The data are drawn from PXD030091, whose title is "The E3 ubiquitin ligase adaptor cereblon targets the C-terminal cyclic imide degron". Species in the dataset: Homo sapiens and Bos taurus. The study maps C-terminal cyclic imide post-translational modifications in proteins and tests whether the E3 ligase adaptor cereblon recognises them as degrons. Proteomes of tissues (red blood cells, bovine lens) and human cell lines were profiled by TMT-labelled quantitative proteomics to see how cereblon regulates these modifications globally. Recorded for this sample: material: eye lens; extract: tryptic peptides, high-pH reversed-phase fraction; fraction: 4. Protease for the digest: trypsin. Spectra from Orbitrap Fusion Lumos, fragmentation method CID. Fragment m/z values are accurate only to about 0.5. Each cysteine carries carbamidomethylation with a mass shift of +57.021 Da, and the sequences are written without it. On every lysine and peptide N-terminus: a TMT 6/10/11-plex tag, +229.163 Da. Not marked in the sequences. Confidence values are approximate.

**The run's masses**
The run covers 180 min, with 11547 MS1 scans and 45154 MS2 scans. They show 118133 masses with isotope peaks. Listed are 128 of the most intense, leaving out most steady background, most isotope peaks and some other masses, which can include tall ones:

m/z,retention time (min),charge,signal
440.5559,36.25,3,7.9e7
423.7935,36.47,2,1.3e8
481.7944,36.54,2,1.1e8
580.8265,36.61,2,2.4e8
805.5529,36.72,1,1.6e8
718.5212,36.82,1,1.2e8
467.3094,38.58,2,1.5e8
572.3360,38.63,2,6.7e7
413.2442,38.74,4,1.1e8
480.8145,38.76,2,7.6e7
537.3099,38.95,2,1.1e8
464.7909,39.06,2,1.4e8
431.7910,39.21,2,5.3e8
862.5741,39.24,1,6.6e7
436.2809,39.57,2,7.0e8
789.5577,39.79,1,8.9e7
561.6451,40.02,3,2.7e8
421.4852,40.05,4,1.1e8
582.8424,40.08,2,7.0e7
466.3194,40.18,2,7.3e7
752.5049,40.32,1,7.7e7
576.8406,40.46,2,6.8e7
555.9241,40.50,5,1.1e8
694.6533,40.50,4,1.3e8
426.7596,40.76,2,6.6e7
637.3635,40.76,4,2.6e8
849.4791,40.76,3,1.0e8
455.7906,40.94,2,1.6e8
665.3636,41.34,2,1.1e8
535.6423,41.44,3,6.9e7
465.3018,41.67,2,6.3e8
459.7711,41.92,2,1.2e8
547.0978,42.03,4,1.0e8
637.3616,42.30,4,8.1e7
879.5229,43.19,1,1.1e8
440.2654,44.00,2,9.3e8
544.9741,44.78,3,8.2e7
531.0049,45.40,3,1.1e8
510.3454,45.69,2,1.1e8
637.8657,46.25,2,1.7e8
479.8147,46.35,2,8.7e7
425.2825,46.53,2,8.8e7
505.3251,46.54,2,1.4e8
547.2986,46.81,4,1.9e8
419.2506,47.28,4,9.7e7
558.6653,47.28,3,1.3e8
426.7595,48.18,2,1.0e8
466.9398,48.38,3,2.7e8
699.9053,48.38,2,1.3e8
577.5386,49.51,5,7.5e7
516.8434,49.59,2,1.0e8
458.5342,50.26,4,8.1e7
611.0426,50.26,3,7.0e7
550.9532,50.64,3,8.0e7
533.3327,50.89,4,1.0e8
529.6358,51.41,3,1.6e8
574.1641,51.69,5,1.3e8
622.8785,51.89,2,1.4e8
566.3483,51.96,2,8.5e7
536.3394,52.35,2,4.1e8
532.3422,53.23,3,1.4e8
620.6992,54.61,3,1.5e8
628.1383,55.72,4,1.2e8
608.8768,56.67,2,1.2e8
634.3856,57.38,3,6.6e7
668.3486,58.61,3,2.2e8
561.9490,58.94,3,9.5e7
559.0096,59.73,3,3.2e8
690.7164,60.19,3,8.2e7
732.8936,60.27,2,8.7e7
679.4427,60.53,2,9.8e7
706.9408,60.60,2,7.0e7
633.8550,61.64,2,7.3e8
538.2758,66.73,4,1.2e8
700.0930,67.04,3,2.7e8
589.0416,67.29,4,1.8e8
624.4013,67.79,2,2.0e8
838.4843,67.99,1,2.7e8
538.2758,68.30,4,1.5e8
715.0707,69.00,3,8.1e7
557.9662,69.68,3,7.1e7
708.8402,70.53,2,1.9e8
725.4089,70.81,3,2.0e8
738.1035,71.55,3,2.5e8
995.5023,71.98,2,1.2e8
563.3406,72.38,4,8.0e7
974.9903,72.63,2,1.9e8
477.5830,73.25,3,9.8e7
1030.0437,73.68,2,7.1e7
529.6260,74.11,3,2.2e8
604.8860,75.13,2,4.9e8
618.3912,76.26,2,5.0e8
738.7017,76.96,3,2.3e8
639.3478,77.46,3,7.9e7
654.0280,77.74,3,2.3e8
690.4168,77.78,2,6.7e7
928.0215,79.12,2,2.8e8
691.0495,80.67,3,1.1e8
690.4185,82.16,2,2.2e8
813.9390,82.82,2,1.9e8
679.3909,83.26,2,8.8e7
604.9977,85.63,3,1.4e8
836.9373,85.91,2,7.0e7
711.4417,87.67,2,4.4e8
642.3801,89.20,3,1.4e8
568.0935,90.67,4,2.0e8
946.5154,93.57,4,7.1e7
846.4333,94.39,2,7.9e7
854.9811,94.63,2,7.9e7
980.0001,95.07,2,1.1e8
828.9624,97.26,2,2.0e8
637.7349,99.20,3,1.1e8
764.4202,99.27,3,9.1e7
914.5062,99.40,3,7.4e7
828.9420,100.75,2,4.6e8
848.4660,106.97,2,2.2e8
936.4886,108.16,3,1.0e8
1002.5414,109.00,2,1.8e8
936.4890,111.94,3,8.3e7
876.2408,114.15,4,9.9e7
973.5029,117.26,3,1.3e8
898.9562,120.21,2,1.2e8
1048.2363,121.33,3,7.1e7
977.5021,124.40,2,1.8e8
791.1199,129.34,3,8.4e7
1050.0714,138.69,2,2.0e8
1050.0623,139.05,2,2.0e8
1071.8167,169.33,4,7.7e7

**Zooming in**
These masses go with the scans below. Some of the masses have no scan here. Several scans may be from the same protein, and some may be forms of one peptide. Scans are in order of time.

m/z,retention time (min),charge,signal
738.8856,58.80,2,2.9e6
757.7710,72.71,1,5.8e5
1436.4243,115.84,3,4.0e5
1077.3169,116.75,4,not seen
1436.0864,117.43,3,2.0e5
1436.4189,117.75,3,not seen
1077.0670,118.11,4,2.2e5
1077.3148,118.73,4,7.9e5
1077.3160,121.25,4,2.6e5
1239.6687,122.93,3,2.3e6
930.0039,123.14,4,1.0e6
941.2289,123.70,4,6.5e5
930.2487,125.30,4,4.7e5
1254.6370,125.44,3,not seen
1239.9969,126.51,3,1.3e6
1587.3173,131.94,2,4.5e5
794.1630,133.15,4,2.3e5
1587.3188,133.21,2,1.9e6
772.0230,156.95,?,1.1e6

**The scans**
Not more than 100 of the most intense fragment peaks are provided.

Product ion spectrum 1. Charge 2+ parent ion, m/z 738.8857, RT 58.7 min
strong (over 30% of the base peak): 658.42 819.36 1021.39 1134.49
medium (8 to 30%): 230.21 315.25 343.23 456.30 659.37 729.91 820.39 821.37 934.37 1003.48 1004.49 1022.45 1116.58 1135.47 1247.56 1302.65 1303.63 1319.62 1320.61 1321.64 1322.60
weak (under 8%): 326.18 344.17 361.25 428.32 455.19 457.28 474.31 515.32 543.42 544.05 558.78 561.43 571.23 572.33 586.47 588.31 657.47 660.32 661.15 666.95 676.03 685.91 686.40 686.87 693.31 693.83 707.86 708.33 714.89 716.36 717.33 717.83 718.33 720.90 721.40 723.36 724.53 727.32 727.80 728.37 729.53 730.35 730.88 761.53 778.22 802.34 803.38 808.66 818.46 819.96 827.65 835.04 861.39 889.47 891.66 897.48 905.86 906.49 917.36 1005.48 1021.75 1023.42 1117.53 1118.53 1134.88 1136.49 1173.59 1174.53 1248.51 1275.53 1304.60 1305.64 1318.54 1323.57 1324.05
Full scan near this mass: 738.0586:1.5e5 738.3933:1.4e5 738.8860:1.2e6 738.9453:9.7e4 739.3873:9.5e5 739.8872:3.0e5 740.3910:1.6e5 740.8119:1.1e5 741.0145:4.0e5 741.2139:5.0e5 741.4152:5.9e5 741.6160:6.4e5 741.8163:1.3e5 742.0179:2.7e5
Explained peaks: 315.25 [a1] | 343.23 [b1] | 361.25 [y3] | 428.32 [a2] | 456.30 [b2] | 474.31 [y4] | 515.32 [a3] | 543.42 [b3] | 571.23 [y5-17] | 588.31 [y5] | 658.42 [b4] | 659.37 [y6] | 660.32 [y6 isotope] | 729.91 [parent-18^2+] | 802.34 [y7-17] | 803.38 [y7-17 isotope] | 818.46 [b5] | 819.36 [y7] | 889.47 [b6] | 917.36 [y8-17] | 934.37 [y8] | 1003.48 [b7] | 1004.49 [b7 isotope] | 1021.39 [y9] | 1116.58 [b8] | 1134.49 [y10] | 1173.59 [b9] | 1174.53 [b9 isotope] | 1302.65 [b10] | 1303.63 [b10 isotope]
First choice: LLSDCANIGER [0.99]

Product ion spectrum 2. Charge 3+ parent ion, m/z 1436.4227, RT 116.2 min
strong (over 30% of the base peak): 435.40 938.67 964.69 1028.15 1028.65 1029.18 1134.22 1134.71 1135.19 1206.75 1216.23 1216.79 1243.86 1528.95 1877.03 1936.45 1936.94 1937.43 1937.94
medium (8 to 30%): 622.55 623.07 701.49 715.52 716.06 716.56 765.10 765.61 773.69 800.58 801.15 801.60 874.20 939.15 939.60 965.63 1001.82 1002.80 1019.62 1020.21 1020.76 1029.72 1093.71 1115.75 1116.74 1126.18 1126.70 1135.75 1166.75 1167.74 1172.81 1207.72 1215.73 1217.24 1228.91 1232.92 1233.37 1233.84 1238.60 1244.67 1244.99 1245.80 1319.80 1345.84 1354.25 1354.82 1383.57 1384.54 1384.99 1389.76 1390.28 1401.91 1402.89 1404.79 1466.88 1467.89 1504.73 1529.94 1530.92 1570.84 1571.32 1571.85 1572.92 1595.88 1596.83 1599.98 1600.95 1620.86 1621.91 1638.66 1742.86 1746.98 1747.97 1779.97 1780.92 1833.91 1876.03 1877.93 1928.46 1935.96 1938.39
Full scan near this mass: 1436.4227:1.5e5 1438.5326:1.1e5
Explained peaks: 435.40 [y3] | 622.55 [b8^2+] | 715.52 [b9^2+] | 765.10 [b10^2+] | 773.69 [b3] | 800.58 [b11^2+] | 874.20 [b12^2+] | 938.67 [b13^2+] | 964.69 [y6] | 965.63 [y6 isotope] | 1001.82 [b5] | 1002.80 [b5 isotope] | 1028.65 [y15^2+] | 1093.71 [y7] | 1115.75 [b6] | 1116.74 [b6 isotope] | 1134.71 [y17^2+] | 1172.81 [b7] | 1206.75 [y8] | 1207.72 [y8 isotope] | 1216.23 [y18^2+] | 1243.86 [b8] | 1244.67 [b8 isotope] | 1319.80 [y9] | 1354.25 [y20^2+] | 1389.76 [y21^2+] | 1401.91 [a9] | 1466.88 [y10] | 1467.89 [y10 isotope] | 1528.95 [b10] | 1529.94 [b10 isotope] | 1595.88 [y11] | 1599.98 [b11] | 1600.95 [b11 isotope] | 1746.98 [b12] | 1747.97 [b12 isotope] | 1876.03 [b13] | 1877.03 [b13 isotope] | 1936.94 [b28^2+]
First choice: SVKVENGAWVAFEYPDFQGQQ[Deamidated]FILEKGDYPR at M+1 [0.45]; else SVKVENGAWVAFEYPDFQGQQFILEKGDYPR at M+2 [0.20]; else SVKVENGAWVAFEYPDFQ[Deamidated]GQQFILEKGDYPR at M+1 [0.15]; else SVKVENGAWVAFEYPDFQGQ[Deamidated]QFILEKGDYPR at M+1 [0.10]
A deamidated peptide is hard to tell from a heavier isotope of the unmodified one.

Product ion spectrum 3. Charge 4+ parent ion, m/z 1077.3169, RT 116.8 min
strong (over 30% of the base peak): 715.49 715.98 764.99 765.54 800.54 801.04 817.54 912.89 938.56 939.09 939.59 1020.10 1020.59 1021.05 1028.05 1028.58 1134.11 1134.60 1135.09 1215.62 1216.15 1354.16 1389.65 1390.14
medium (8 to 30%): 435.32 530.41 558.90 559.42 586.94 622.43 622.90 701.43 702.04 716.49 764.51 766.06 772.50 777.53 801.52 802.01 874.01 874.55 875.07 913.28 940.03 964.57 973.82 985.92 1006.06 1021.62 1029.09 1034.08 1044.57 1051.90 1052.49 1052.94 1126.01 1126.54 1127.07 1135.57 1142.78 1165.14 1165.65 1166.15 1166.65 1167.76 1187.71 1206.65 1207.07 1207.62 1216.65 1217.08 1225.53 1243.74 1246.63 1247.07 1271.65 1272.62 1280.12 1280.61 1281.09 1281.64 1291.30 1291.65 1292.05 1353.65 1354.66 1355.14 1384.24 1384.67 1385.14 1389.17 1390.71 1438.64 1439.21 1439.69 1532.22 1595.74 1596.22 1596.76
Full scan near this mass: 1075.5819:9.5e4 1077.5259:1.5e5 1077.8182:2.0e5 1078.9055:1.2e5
Explained peaks: 435.32 [y3] | 586.94 [b7^2+] | 622.43 [b8^2+] | 715.49 [b9^2+] | 764.99 [b10^2+] | 800.54 [b11^2+] | 874.01 [b12^2+] | 938.56 [b13^2+] | 964.57 [y6] | 1020.10 [b14^2+] | 1028.58 [y15^2+] | 1134.60 [y17^2+] | 1206.65 [y8] | 1216.15 [y18^2+] | 1243.74 [b8] | 1280.61 [y19^2+] | 1354.16 [y20^2+] | 1389.65 [y21^2+] | 1439.21 [y22^2+] | 1532.22 [y23^2+] | 1595.74 [y11] | 1596.22 [y25^2+]
First choice: SVKVENGAWVAFEYPDFQGQQ[Deamidated]FILEKGDYPR [0.20]; else SVKVENGAWVAFEYPDFQGQQFILEKGDYPR at M+1 [0.20]; else SVKVEN[Deamidated]GAWVAFEYPDFQGQQFILEKGDYPR [0.10]; else SVKVENGAWVAFEYPDFQGQ[Deamidated]QFILEKGDYPR [0.10]

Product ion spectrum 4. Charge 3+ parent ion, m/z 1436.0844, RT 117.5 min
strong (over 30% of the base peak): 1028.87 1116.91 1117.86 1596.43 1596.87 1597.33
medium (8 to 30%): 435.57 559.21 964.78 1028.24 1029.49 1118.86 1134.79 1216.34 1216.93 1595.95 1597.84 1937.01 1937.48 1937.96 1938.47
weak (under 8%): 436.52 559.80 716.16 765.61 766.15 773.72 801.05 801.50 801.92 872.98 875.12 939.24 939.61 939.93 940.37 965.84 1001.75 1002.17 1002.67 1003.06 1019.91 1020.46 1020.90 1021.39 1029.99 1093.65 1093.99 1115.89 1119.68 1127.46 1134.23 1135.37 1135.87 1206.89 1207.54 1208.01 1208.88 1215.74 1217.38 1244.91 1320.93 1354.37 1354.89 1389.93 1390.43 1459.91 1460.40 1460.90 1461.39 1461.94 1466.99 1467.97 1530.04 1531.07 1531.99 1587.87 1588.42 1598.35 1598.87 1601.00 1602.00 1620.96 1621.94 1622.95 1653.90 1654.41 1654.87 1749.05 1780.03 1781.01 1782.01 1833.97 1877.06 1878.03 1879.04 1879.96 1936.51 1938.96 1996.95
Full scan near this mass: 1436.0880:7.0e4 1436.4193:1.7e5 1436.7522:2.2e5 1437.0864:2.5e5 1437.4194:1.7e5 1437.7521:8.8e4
Explained peaks: 435.57 [y3] | 436.52 [y3 isotope] | 559.21 [b6^2+] | 716.16 [b9^2+] | 765.61 [b10^2+] | 773.72 [b3] | 939.24 [b13^2+] | 964.78 [y6] | 965.84 [y6 isotope] | 1001.75 [b5] | 1028.24 [y15^2+] | 1116.91 [b6] | 1117.86 [b6 isotope] | 1134.23 [y17^2+] | 1206.89 [y8] | 1215.74 [y18^2+] | 1216.93 [a8] | 1244.91 [b8] | 1466.99 [y10] | 1467.97 [y10 isotope] | 1530.04 [b10] | 1531.07 [b10 isotope] | 1595.95 [y25^2+] | 1937.01 [b28^2+]
First choice: SVKVEN[Deamidated]GAWVAFEYPDFQGQQFILEKGDYPR [0.95]

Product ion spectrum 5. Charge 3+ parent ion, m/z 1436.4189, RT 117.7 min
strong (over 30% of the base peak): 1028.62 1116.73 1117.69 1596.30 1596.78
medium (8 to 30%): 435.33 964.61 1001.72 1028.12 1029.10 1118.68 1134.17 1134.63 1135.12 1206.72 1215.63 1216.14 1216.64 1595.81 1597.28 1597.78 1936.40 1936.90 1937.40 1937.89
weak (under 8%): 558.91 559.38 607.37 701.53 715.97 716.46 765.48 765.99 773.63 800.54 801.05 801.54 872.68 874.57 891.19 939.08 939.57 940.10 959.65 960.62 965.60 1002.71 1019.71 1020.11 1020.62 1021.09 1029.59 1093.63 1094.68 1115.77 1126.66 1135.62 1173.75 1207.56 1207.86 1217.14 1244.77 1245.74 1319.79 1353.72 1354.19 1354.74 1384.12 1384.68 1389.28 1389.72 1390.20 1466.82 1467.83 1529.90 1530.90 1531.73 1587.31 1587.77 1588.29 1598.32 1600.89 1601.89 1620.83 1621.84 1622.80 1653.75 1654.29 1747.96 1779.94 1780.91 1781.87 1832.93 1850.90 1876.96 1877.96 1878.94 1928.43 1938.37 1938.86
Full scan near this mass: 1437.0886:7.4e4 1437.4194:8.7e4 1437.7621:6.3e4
Explained peaks: 435.33 [y3] | 558.91 [b6^2+] | 607.37 [y5] | 715.97 [b9^2+] | 765.48 [b10^2+] | 773.63 [b3] | 801.05 [b11^2+] | 872.68 [b4] | 874.57 [b12^2+] | 939.08 [b13^2+] | 964.61 [y6] | 965.60 [y6 isotope] | 1001.72 [b5] | 1002.71 [b5 isotope] | 1020.62 [b14^2+] | 1028.12 [y15^2+] | 1093.63 [y7] | 1094.68 [y7 isotope] | 1116.73 [b6] | 1117.69 [b6 isotope] | 1126.66 [b16^2+] | 1134.17 [y17^2+] | 1173.75 [b7] | 1206.72 [y8] | 1207.56 [y8 isotope] | 1215.63 [y18^2+] | 1244.77 [b8] | 1245.74 [b8 isotope] | 1319.79 [y9] | 1353.72 [y20^2+] | 1389.28 [y21^2+] | 1466.82 [y10] | 1467.83 [y10 isotope] | 1529.90 [b10] | 1530.90 [b10 isotope] | 1595.81 [y25^2+] | 1600.89 [b11] | 1601.89 [b11 isotope] | 1747.96 [b12] | 1779.94 [y13] | 1780.91 [y13 isotope] | 1936.40 [b28^2+]
First choice: SVKVEN[Deamidated]GAWVAFEYPDFQGQQFILEKGDYPR at M+1 [0.90]

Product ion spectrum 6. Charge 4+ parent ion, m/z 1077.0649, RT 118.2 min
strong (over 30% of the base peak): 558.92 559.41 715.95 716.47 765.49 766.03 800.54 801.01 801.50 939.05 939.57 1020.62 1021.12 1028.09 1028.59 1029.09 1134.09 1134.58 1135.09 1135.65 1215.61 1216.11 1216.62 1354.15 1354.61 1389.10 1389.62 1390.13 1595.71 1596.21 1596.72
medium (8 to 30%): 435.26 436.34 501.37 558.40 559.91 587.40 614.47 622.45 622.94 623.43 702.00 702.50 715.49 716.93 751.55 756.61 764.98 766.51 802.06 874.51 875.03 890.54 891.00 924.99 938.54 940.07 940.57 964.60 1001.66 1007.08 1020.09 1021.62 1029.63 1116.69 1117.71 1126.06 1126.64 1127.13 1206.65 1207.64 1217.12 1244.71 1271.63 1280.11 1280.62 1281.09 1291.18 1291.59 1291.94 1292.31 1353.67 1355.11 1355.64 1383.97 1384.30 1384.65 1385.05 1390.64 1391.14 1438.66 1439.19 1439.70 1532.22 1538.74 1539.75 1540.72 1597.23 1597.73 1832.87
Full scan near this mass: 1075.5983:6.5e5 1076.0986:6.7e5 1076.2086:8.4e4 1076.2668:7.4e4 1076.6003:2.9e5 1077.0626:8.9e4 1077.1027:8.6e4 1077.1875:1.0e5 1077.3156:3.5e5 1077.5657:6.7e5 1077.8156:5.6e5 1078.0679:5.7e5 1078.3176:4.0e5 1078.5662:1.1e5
Compared with scan 4, this peptide measures about 1.00 Da lighter. Shared peaks include scan 4's b5, y3, y6, y8, y15^2+, y17^2+, y18^2+ and y25^2+.
Explained peaks: 435.26 [y3] | 436.34 [y3 isotope] | 501.37 [b5^2+] | 558.40 [b6^2+] | 622.45 [b8^2+] | 715.49 [b9^2+] | 764.98 [b10^2+] | 800.54 [b11^2+] | 890.54 [y13^2+] | 938.54 [b13^2+] | 964.60 [y6] | 1001.66 [b5] | 1020.09 [b14^2+] | 1028.09 [y15^2+] | 1126.06 [b16^2+] | 1134.58 [y17^2+] | 1206.65 [y8] | 1207.64 [y8 isotope] | 1216.11 [y18^2+] | 1280.62 [y19^2+] | 1292.31 [b19^2+] | 1354.15 [y20^2+] | 1389.62 [y21^2+] | 1439.19 [y22^2+] | 1532.22 [y23^2+] | 1596.21 [y25^2+]
First choice: SVKVENGAWVAFEYPDFQGQQFILEKGDYPR [0.99]

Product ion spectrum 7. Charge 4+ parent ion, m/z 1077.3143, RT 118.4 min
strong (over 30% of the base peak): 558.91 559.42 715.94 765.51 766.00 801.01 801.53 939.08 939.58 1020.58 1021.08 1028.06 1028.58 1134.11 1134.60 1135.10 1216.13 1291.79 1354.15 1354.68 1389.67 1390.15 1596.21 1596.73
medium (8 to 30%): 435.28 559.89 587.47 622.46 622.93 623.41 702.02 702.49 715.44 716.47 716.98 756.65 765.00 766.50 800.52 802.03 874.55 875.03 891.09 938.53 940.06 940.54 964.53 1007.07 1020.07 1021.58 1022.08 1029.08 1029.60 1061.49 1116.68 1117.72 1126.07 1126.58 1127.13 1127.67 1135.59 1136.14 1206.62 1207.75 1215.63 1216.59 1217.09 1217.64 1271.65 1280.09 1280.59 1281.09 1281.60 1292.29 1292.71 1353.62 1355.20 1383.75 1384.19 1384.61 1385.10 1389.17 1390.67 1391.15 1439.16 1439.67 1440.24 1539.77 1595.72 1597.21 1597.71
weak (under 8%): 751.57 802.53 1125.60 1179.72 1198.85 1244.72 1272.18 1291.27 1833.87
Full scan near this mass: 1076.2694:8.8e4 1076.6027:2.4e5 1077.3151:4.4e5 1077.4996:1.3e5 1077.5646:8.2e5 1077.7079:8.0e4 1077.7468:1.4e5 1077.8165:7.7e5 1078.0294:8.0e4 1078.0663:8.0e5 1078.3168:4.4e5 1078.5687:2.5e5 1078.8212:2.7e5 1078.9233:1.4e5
The same neutral mass as scan 4, in a different charge state. The peaks in common include scan 4's b13^2+, y3, y6, y8, y15^2+, y17^2+, y18^2+ and y25^2+.
Explained peaks: 435.28 [y3] | 558.91 [b6^2+] | 587.47 [b7^2+] | 622.93 [b8^2+] | 715.94 [b9^2+] | 765.51 [b10^2+] | 801.01 [b11^2+] | 874.55 [b12^2+] | 939.08 [b13^2+] | 964.53 [y6] | 1020.58 [b14^2+] | 1028.06 [y15^2+] | 1116.68 [b6] | 1117.72 [b6 isotope] | 1126.58 [b16^2+] | 1134.11 [y17^2+] | 1206.62 [y8] | 1215.63 [y18^2+] | 1244.72 [b8] | 1280.59 [y19^2+] | 1291.79 [b28^3+ or y29-18^3+] | 1354.15 [y20^2+] | 1389.67 [y21^2+] | 1439.16 [y22^2+] | 1596.21 [y25^2+]
First choice: SVKVEN[Deamidated]GAWVAFEYPDFQGQQFILEKGDYPR [0.85]

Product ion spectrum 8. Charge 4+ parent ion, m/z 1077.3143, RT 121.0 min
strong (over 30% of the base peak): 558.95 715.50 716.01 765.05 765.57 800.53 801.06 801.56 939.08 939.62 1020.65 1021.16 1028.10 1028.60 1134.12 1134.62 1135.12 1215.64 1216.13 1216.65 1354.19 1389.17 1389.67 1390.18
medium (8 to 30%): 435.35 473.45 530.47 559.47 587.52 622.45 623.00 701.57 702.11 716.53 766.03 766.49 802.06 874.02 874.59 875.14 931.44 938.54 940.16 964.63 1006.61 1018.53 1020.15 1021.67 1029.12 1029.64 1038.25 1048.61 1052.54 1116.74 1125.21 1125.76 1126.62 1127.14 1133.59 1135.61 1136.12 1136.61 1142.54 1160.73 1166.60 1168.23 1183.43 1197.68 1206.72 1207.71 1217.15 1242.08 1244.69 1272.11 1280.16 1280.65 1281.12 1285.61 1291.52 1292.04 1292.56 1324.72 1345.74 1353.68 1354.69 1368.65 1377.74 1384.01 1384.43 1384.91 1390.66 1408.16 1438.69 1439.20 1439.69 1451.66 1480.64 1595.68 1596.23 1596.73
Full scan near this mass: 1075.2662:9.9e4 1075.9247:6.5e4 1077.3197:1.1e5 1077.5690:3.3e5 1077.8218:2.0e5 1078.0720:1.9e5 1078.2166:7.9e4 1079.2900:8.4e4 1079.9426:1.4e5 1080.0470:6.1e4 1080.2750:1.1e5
Same precursor as scan 7, but 3 min later. Shared peaks include that scan's y8, y15^2+, y17^2+, y18^2+, y19^2+, y20^2+, y21^2+ and y22^2+.
Explained peaks: 435.35 [y3] | 558.95 [b6^2+] | 587.52 [b7^2+] | 623.00 [b8^2+] | 716.01 [b9^2+] | 765.57 [b10^2+] | 801.06 [b11^2+] | 874.59 [b12^2+] | 939.08 [b13^2+] | 964.63 [y6] | 1020.65 [b14^2+] | 1028.10 [y15^2+] | 1116.74 [b6] | 1126.62 [b16^2+] | 1134.12 [y17^2+] | 1206.72 [y8] | 1215.64 [y18^2+] | 1244.69 [b8] | 1280.16 [y19^2+] | 1353.68 [y20^2+] | 1389.67 [y21^2+] | 1438.69 [y22^2+]
First choice: SVKVEN[Deamidated]GAWVAFEYPDFQGQQFILEKGDYPR [0.98]

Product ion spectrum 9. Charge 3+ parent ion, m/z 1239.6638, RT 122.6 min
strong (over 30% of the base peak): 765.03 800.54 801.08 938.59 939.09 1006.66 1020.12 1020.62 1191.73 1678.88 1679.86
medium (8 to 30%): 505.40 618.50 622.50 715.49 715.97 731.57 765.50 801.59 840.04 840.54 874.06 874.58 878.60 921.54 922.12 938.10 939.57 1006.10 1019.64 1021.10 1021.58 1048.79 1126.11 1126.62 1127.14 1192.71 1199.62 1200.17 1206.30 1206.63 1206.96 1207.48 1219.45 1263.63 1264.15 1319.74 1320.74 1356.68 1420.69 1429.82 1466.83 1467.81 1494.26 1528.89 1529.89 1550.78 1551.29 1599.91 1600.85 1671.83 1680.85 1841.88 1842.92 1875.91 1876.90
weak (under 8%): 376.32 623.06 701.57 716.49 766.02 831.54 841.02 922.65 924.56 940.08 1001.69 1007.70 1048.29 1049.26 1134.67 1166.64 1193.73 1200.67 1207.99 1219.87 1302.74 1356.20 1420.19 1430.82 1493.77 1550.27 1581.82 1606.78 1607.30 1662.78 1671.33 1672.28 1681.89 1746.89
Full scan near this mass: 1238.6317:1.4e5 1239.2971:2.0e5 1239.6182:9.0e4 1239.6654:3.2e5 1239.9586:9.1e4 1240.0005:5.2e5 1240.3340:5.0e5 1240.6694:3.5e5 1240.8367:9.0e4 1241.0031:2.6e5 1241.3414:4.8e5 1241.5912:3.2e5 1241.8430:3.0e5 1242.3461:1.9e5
Compared with scan 6, this peptide measures about 588.26 Da lighter. Recurring here: that scan's b5, b8^2+, b9^2+, b10^2+, b11^2+, b13^2+, b14^2+ and b16^2+. Shifted by that mass, divided by the ion's charge: scan 6's y6 to 376.32 (y1 here), y8 to 618.50 (y3 here), y17^2+ to 840.04 (y12^2+ here), y18^2+ to 921.54 (y13^2+ here).
Explained peaks: 376.32 [y1] | 505.40 [y2] | 618.50 [y3] | 622.50 [b8^2+] | 715.49 [b9^2+] | 731.57 [y4] | 765.03 [b10^2+] | 800.54 [b11^2+] | 840.04 [y12^2+] | 874.06 [b12^2+] | 878.60 [y5] | 921.54 [y13^2+] | 938.59 [b13^2+] | 1001.69 [b5] | 1006.66 [y6] | 1007.70 [y6 isotope] | 1020.12 [b14^2+] | 1126.11 [b16^2+] | 1134.67 [y7] | 1191.73 [y8] | 1192.71 [y8 isotope] | 1199.62 [b17^2+] | 1263.63 [b18^2+] | 1302.74 [y9-17] | 1319.74 [y9] | 1320.74 [y9 isotope] | 1356.68 [b20^2+] | 1420.69 [b21^2+] | 1429.82 [b9] | 1430.82 [b9 isotope] | 1466.83 [y10] | 1467.81 [y10 isotope] | 1493.77 [b22^2+] | 1528.89 [b10] | 1529.89 [b10 isotope] | 1550.78 [b23^2+] | 1581.82 [y11] | 1599.91 [b11] | 1600.85 [b11 isotope] | 1606.78 [b24^2+] | 1671.83 [b25^2+] | 1678.88 [y12] | 1679.86 [y12 isotope] | 1746.89 [b12] | 1841.88 [y13] | 1842.92 [y13 isotope]
First choice: SVKVENGAWVAFEYPDFQGQQFILEK [0.99]

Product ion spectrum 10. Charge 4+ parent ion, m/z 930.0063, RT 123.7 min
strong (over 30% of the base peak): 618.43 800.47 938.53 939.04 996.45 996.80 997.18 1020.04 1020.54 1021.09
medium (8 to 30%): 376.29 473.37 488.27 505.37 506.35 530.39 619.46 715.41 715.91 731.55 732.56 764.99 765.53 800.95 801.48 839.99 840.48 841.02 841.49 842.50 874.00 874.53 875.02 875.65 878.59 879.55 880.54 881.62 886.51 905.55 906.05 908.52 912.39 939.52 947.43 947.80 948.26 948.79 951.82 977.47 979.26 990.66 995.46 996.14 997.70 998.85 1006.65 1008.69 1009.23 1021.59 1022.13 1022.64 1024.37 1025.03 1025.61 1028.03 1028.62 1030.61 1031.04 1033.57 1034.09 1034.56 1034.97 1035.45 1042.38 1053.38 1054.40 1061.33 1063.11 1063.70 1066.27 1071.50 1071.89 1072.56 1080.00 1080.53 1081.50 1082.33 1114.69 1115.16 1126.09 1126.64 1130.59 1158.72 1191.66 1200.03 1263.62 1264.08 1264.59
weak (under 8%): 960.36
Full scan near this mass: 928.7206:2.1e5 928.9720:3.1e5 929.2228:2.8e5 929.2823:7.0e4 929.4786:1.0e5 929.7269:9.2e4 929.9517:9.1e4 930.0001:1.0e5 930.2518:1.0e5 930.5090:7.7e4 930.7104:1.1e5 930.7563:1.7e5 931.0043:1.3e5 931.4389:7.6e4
Same neutral mass as scan 9, in a different charge state. Recurring here: scan 9's b16^2+, y1, y2, y3, y4, y5, y6 and y8.
Explained peaks: 376.29 [y1] | 505.37 [y2] | 506.35 [y2 isotope] | 618.43 [y3] | 619.46 [y3 isotope] | 715.41 [b9^2+] | 731.55 [y4] | 732.56 [y4 isotope] | 764.99 [b10^2+] | 800.47 [b11^2+] | 874.00 [b12^2+] | 878.59 [y5] | 879.55 [y5 isotope] | 938.53 [b13^2+] | 1006.65 [y6] | 1020.54 [b14^2+] | 1126.09 [b16^2+] | 1191.66 [y8]
First choice: SVKVENGAWVAFEYPDFQGQQFILEK [0.99]

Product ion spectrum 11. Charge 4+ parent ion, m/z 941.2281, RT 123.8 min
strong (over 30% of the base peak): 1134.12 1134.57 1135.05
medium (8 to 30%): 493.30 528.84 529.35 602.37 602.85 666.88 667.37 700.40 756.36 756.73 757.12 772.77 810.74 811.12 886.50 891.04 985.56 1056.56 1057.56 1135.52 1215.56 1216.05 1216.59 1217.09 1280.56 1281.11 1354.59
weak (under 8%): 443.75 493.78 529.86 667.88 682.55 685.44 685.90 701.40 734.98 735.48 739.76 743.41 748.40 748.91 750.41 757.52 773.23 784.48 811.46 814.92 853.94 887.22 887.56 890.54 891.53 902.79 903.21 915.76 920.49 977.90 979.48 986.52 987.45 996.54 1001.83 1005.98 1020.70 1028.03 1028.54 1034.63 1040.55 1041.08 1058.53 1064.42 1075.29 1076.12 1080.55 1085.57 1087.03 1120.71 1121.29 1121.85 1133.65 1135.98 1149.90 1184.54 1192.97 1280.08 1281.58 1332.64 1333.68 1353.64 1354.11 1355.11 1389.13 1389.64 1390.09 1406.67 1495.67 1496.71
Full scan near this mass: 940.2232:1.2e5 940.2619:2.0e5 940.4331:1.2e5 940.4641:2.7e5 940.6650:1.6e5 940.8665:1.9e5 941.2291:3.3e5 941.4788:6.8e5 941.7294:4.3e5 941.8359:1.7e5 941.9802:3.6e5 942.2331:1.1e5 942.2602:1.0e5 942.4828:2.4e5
Against scan 6, the neutral mass is about 543.35 Da lighter. Recurring here: that scan's y15^2+, y17^2+, y18^2+ and y19^2+. Moved by the same mass, divided by the ion's charge: that scan's b10^2+ to 493.30 (b7^2+ here), b11^2+ to 528.84 (b8^2+ here), b13^2+ to 666.88 (b10^2+ here).
Explained peaks: 493.30 [b7^2+] | 528.84 [b8^2+] | 602.37 [b9^2+] | 666.88 [b10^2+] | 700.40 [b5] | 701.40 [b5 isotope] | 756.73 [y17^3+] | 811.12 [y18^3+] | 886.50 [b6] | 985.56 [b7] | 986.52 [b7 isotope] | 1028.03 [y15^2+] | 1056.56 [b8] | 1057.56 [b8 isotope] | 1085.57 [y16^2+] | 1134.57 [y17^2+] | 1216.05 [y18^2+] | 1280.56 [y19^2+] | 1332.64 [b10] | 1333.68 [b10 isotope] | 1495.67 [b11] | 1496.71 [b11 isotope]
First choice: VENGAWVAFEYPDFQGQQFILEKGDYPR [0.90]

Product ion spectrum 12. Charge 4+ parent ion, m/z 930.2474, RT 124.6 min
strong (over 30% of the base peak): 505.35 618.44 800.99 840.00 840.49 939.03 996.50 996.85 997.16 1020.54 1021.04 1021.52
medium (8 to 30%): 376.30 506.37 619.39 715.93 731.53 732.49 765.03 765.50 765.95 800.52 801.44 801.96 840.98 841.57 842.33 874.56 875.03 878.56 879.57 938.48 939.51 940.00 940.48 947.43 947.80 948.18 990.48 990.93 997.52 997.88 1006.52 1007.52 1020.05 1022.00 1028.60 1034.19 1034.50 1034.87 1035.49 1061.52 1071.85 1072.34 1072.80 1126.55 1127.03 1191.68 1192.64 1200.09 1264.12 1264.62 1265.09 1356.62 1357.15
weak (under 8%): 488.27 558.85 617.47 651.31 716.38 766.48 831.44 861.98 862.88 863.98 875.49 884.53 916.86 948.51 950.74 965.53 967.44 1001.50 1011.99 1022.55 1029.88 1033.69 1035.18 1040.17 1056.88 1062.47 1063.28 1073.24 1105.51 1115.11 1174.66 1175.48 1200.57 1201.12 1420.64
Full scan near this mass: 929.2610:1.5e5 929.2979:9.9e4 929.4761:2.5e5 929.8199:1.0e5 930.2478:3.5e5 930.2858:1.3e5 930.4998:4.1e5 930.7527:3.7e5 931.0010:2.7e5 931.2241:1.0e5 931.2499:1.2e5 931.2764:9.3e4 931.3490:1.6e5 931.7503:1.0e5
Compared with scan 10, this peptide measures about 0.96 Da heavier. The peaks in common include scan 10's b16^2+, y1, y2, y3, y4, y5, y6 and y8.
Explained peaks: 376.30 [y1] | 488.27 [y2-17] | 505.35 [y2] | 506.37 [y2 isotope] | 618.44 [y3] | 619.39 [y3 isotope] | 715.93 [b9^2+] | 731.53 [y4] | 732.49 [y4 isotope] | 765.50 [b10^2+] | 800.99 [b11^2+] | 840.00 [y12^2+] | 874.56 [b12^2+] | 878.56 [y5] | 879.57 [y5 isotope] | 939.03 [b13^2+] | 1006.52 [y6] | 1007.52 [y6 isotope] | 1021.04 [b14^2+] | 1126.55 [b16^2+] | 1174.66 [y8-17] | 1191.68 [y8] | 1192.64 [y8 isotope] | 1200.09 [b17^2+] | 1264.12 [b18^2+ or y19-18^2+] | 1356.62 [b20^2+]
First choice: SVKVEN[Deamidated]GAWVAFEYPDFQGQQFILEK [0.95]

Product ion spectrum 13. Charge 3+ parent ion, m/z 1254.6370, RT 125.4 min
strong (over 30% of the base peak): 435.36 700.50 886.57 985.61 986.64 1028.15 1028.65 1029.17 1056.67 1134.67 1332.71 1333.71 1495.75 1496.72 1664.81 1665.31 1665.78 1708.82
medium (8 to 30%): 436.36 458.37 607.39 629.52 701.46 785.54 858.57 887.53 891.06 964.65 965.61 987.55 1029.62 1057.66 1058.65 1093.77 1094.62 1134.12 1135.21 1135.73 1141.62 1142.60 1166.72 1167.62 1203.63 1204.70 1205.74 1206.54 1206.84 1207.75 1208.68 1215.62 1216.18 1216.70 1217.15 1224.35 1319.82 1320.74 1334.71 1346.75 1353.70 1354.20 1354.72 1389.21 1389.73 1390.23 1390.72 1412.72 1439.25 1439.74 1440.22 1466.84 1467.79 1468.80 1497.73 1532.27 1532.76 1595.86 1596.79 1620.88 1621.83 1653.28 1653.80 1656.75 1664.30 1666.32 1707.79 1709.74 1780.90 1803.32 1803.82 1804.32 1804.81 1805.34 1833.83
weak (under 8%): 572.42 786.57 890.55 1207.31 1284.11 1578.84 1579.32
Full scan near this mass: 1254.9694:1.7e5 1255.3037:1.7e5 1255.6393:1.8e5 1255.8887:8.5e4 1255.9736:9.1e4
Same neutral mass as scan 11, in a different charge state, but 2 min later. The peaks in common include scan 11's b6, b7, b8, b10, b11, y15^2+, y17^2+ and y18^2+.
Explained peaks: 435.36 [y3] | 436.36 [y3 isotope] | 458.37 [b2] | 572.42 [b3] | 607.39 [y5] | 629.52 [b4] | 700.50 [b5] | 701.46 [b5 isotope] | 858.57 [a6] | 886.57 [b6] | 887.53 [b6 isotope] | 890.55 [y13^2+] | 964.65 [y6] | 965.61 [y6 isotope] | 985.61 [b7] | 986.64 [b7 isotope] | 1028.15 [y15^2+] | 1056.67 [b8] | 1057.66 [b8 isotope] | 1093.77 [y7] | 1094.62 [y7 isotope] | 1134.12 [y17^2+] | 1203.63 [b9] | 1204.70 [b9 isotope] | 1206.84 [y8] | 1215.62 [y18^2+] | 1319.82 [y9] | 1320.74 [y9 isotope] | 1332.71 [b10] | 1333.71 [b10 isotope] | 1353.70 [y20^2+] | 1389.21 [y21^2+] | 1466.84 [y10] | 1467.79 [a11] | 1495.75 [b11] | 1496.72 [b11 isotope] | 1595.86 [y25^2+] | 1664.81 [b25^2+]
First choice: VENGAWVAFEYPDFQGQQFILEKGDYPR [0.99]

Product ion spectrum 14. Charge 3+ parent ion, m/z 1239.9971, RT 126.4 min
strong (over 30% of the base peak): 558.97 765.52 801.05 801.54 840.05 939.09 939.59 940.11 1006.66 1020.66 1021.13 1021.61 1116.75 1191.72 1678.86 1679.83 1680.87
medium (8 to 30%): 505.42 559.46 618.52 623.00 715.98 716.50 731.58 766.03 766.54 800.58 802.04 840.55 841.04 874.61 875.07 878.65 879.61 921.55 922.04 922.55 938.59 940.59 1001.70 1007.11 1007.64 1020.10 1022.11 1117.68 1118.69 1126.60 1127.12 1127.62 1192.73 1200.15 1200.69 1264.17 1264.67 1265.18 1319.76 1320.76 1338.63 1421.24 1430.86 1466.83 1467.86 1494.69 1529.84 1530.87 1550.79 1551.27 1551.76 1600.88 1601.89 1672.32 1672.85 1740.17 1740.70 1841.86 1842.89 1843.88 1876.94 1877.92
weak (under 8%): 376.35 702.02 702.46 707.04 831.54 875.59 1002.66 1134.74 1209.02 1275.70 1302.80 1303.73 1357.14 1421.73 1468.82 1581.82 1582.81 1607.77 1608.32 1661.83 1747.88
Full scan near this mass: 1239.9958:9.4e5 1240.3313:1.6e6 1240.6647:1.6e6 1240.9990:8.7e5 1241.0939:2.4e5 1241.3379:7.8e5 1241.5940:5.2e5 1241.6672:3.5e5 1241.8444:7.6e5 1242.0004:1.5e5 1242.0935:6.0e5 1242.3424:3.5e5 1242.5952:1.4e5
The same neutral mass as scan 12, in a different charge state, but 2 min later. The peaks in common include scan 12's y1, y2, y3, y4, y5, y6, y8 and y12^2+.
Explained peaks: 376.35 [y1] | 505.42 [y2] | 558.97 [b6^2+] | 618.52 [y3] | 623.00 [b8^2+] | 715.98 [b9^2+] | 731.58 [y4] | 765.52 [b10^2+] | 801.05 [b11^2+] | 840.05 [y12^2+] | 874.61 [b12^2+] | 878.65 [y5] | 879.61 [y5 isotope] | 921.55 [y13^2+] | 939.09 [b13^2+] | 1001.70 [b5] | 1002.66 [b5 isotope] | 1006.66 [y6] | 1020.66 [b14^2+] | 1116.75 [b6] | 1126.60 [b16^2+] | 1134.74 [y7] | 1191.72 [y8] | 1192.73 [y8 isotope] | 1200.15 [b17^2+] | 1264.17 [b18^2+ or y19-18^2+] | 1302.80 [y9-17] | 1303.73 [y9-17 isotope] | 1319.76 [y9] | 1320.76 [y9 isotope] | 1357.14 [b20^2+] | 1430.86 [b9] | 1466.83 [y10] | 1467.86 [y10 isotope] | 1494.69 [b22^2+] | 1529.84 [b10] | 1530.87 [b10 isotope] | 1551.27 [b23^2+] | 1581.82 [y11] | 1582.81 [y11 isotope] | 1600.88 [b11] | 1601.89 [b11 isotope] | 1607.77 [b24^2+] | 1661.83 [y12-17] | 1672.32 [b25^2+] | 1678.86 [y12] | 1679.83 [y12 isotope] | 1747.88 [b12] | 1841.86 [y13] | 1842.89 [y13 isotope] | 1876.94 [b13] | 1877.92 [b13 isotope]
First choice: SVKVEN[Deamidated]GAWVAFEYPDFQGQQFILEK [0.90]

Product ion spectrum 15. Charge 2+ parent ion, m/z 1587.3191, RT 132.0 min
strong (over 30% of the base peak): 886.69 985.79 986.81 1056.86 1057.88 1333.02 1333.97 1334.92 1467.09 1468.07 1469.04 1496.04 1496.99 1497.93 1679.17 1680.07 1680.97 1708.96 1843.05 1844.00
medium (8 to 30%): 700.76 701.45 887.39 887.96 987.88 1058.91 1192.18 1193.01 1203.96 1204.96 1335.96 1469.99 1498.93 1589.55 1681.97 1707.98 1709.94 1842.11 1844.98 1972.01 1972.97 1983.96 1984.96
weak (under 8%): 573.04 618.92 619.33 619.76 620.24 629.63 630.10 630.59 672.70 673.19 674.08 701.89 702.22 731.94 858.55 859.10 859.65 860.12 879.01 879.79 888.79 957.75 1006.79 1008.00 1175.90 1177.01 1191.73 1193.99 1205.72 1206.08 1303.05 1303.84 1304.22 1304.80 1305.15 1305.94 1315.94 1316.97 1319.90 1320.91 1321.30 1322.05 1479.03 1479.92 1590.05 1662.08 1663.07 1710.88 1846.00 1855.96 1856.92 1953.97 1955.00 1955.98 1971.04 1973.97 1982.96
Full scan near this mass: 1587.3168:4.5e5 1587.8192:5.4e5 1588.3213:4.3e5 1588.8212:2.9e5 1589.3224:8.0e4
Compared with scan 9, the neutral mass is about 543.35 Da lighter. The peaks in common include scan 9's y6, y9, y10, y12 and y13. Moved by the same mass: scan 9's b9 to 886.69 (b6 here), b10 to 985.79 (b7 here), b11 to 1056.86 (b8 here), b12 to 1203.96 (b9 here).
Explained peaks: 629.63 [b4] | 672.70 [a5] | 700.76 [b5] | 886.69 [b6] | 957.75 [a7] | 985.79 [b7] | 1006.79 [y6] | 1056.86 [b8] | 1175.90 [a9] | 1203.96 [b9] | 1303.05 [y9-17] | 1315.94 [b10-17] | 1319.90 [y9] | 1333.02 [b10] | 1467.09 [y10] | 1479.03 [b11-17] | 1479.92 [b11-17 isotope] | 1496.04 [b11] | 1662.08 [y12-17] | 1663.07 [y12-17 isotope] | 1679.17 [y12] | 1707.98 [b13] | 1842.11 [y13]
First choice: VENGAWVAFEYPDFQGQQFILEK [0.99]

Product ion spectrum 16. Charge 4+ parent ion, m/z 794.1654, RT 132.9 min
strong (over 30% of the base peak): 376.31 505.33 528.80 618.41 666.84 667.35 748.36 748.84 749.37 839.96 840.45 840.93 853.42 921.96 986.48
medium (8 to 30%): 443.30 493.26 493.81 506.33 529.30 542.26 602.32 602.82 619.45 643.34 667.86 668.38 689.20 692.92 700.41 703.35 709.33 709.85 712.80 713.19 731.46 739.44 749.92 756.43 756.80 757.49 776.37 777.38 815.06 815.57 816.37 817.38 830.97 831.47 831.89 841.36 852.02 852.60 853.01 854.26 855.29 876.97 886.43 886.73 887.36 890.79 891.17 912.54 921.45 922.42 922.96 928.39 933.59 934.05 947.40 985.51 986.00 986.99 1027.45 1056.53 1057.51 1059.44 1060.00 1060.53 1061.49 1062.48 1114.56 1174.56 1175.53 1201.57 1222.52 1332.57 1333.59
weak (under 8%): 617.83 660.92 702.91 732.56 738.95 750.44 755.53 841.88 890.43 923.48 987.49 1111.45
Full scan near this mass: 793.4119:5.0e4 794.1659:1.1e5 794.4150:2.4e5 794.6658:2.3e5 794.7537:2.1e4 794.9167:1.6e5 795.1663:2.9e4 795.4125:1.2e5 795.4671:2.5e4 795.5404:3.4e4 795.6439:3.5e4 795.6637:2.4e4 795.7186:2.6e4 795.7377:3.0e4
The same neutral mass as scan 15, at another charge. Shared peaks include scan 15's b5, b6, b7 and b8.
Explained peaks: 376.31 [y1] | 505.33 [y2] | 506.33 [y2 isotope] | 528.80 [b8^2+] | 618.41 [y3] | 619.45 [y3 isotope] | 666.84 [b10^2+] | 700.41 [b5] | 731.46 [y4] | 732.56 [y4 isotope] | 748.36 [b11^2+] | 840.45 [y12^2+] | 886.43 [b6] | 921.96 [y13^2+] | 985.51 [b7] | 986.48 [y14^2+] | 1056.53 [b8] | 1057.51 [b8 isotope] | 1060.00 [y15^2+]
First choice: VENGAWVAFEYPDFQGQQFILEK [0.99]

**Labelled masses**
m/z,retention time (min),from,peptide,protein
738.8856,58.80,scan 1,LLSDCANIGER,CRYBA2
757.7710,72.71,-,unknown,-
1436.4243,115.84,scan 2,SVKVENGAWVAFEYPDFQGQQ[Deamidated]FILEKGDYPR at M+1 (uncertain),CRYBA2
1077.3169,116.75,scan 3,SVKVENGAWVAFEYPDFQGQQ[Deamidated]FILEKGDYPR (only a guess),"CRYBA2, if the peptide is right"
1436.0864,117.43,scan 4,SVKVEN[Deamidated]GAWVAFEYPDFQGQQFILEKGDYPR,CRYBA2
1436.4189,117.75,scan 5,SVKVEN[Deamidated]GAWVAFEYPDFQGQQFILEKGDYPR at M+1,CRYBA2
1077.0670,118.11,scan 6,SVKVENGAWVAFEYPDFQGQQFILEKGDYPR,CRYBA2
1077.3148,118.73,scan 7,SVKVEN[Deamidated]GAWVAFEYPDFQGQQFILEKGDYPR,CRYBA2
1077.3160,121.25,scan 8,SVKVEN[Deamidated]GAWVAFEYPDFQGQQFILEKGDYPR,CRYBA2
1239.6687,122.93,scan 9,SVKVENGAWVAFEYPDFQGQQFILEK,CRYBA2
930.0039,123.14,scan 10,SVKVENGAWVAFEYPDFQGQQFILEK,CRYBA2
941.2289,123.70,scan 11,VENGAWVAFEYPDFQGQQFILEKGDYPR,CRYBA2
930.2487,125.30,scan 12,SVKVEN[Deamidated]GAWVAFEYPDFQGQQFILEK,CRYBA2
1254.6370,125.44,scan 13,VENGAWVAFEYPDFQGQQFILEKGDYPR,CRYBA2
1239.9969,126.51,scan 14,SVKVEN[Deamidated]GAWVAFEYPDFQGQQFILEK,CRYBA2
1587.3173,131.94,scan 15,VENGAWVAFEYPDFQGQQFILEK,CRYBA2
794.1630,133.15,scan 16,VENGAWVAFEYPDFQGQQFILEK,CRYBA2
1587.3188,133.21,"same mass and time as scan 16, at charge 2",VENGAWVAFEYPDFQGQQFILEK,CRYBA2
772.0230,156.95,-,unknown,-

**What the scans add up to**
- Scans 1, 2, 4, 5, 6, 7, 8, 9, 10, 11, 12, 13, 14, 15 and 16: 5 peptides of Beta-crystallin A2 (CRYBA2, P26444). These scans cover residues 29-39 and 47-77 of its 197 residues. Scan 3 may belong here too.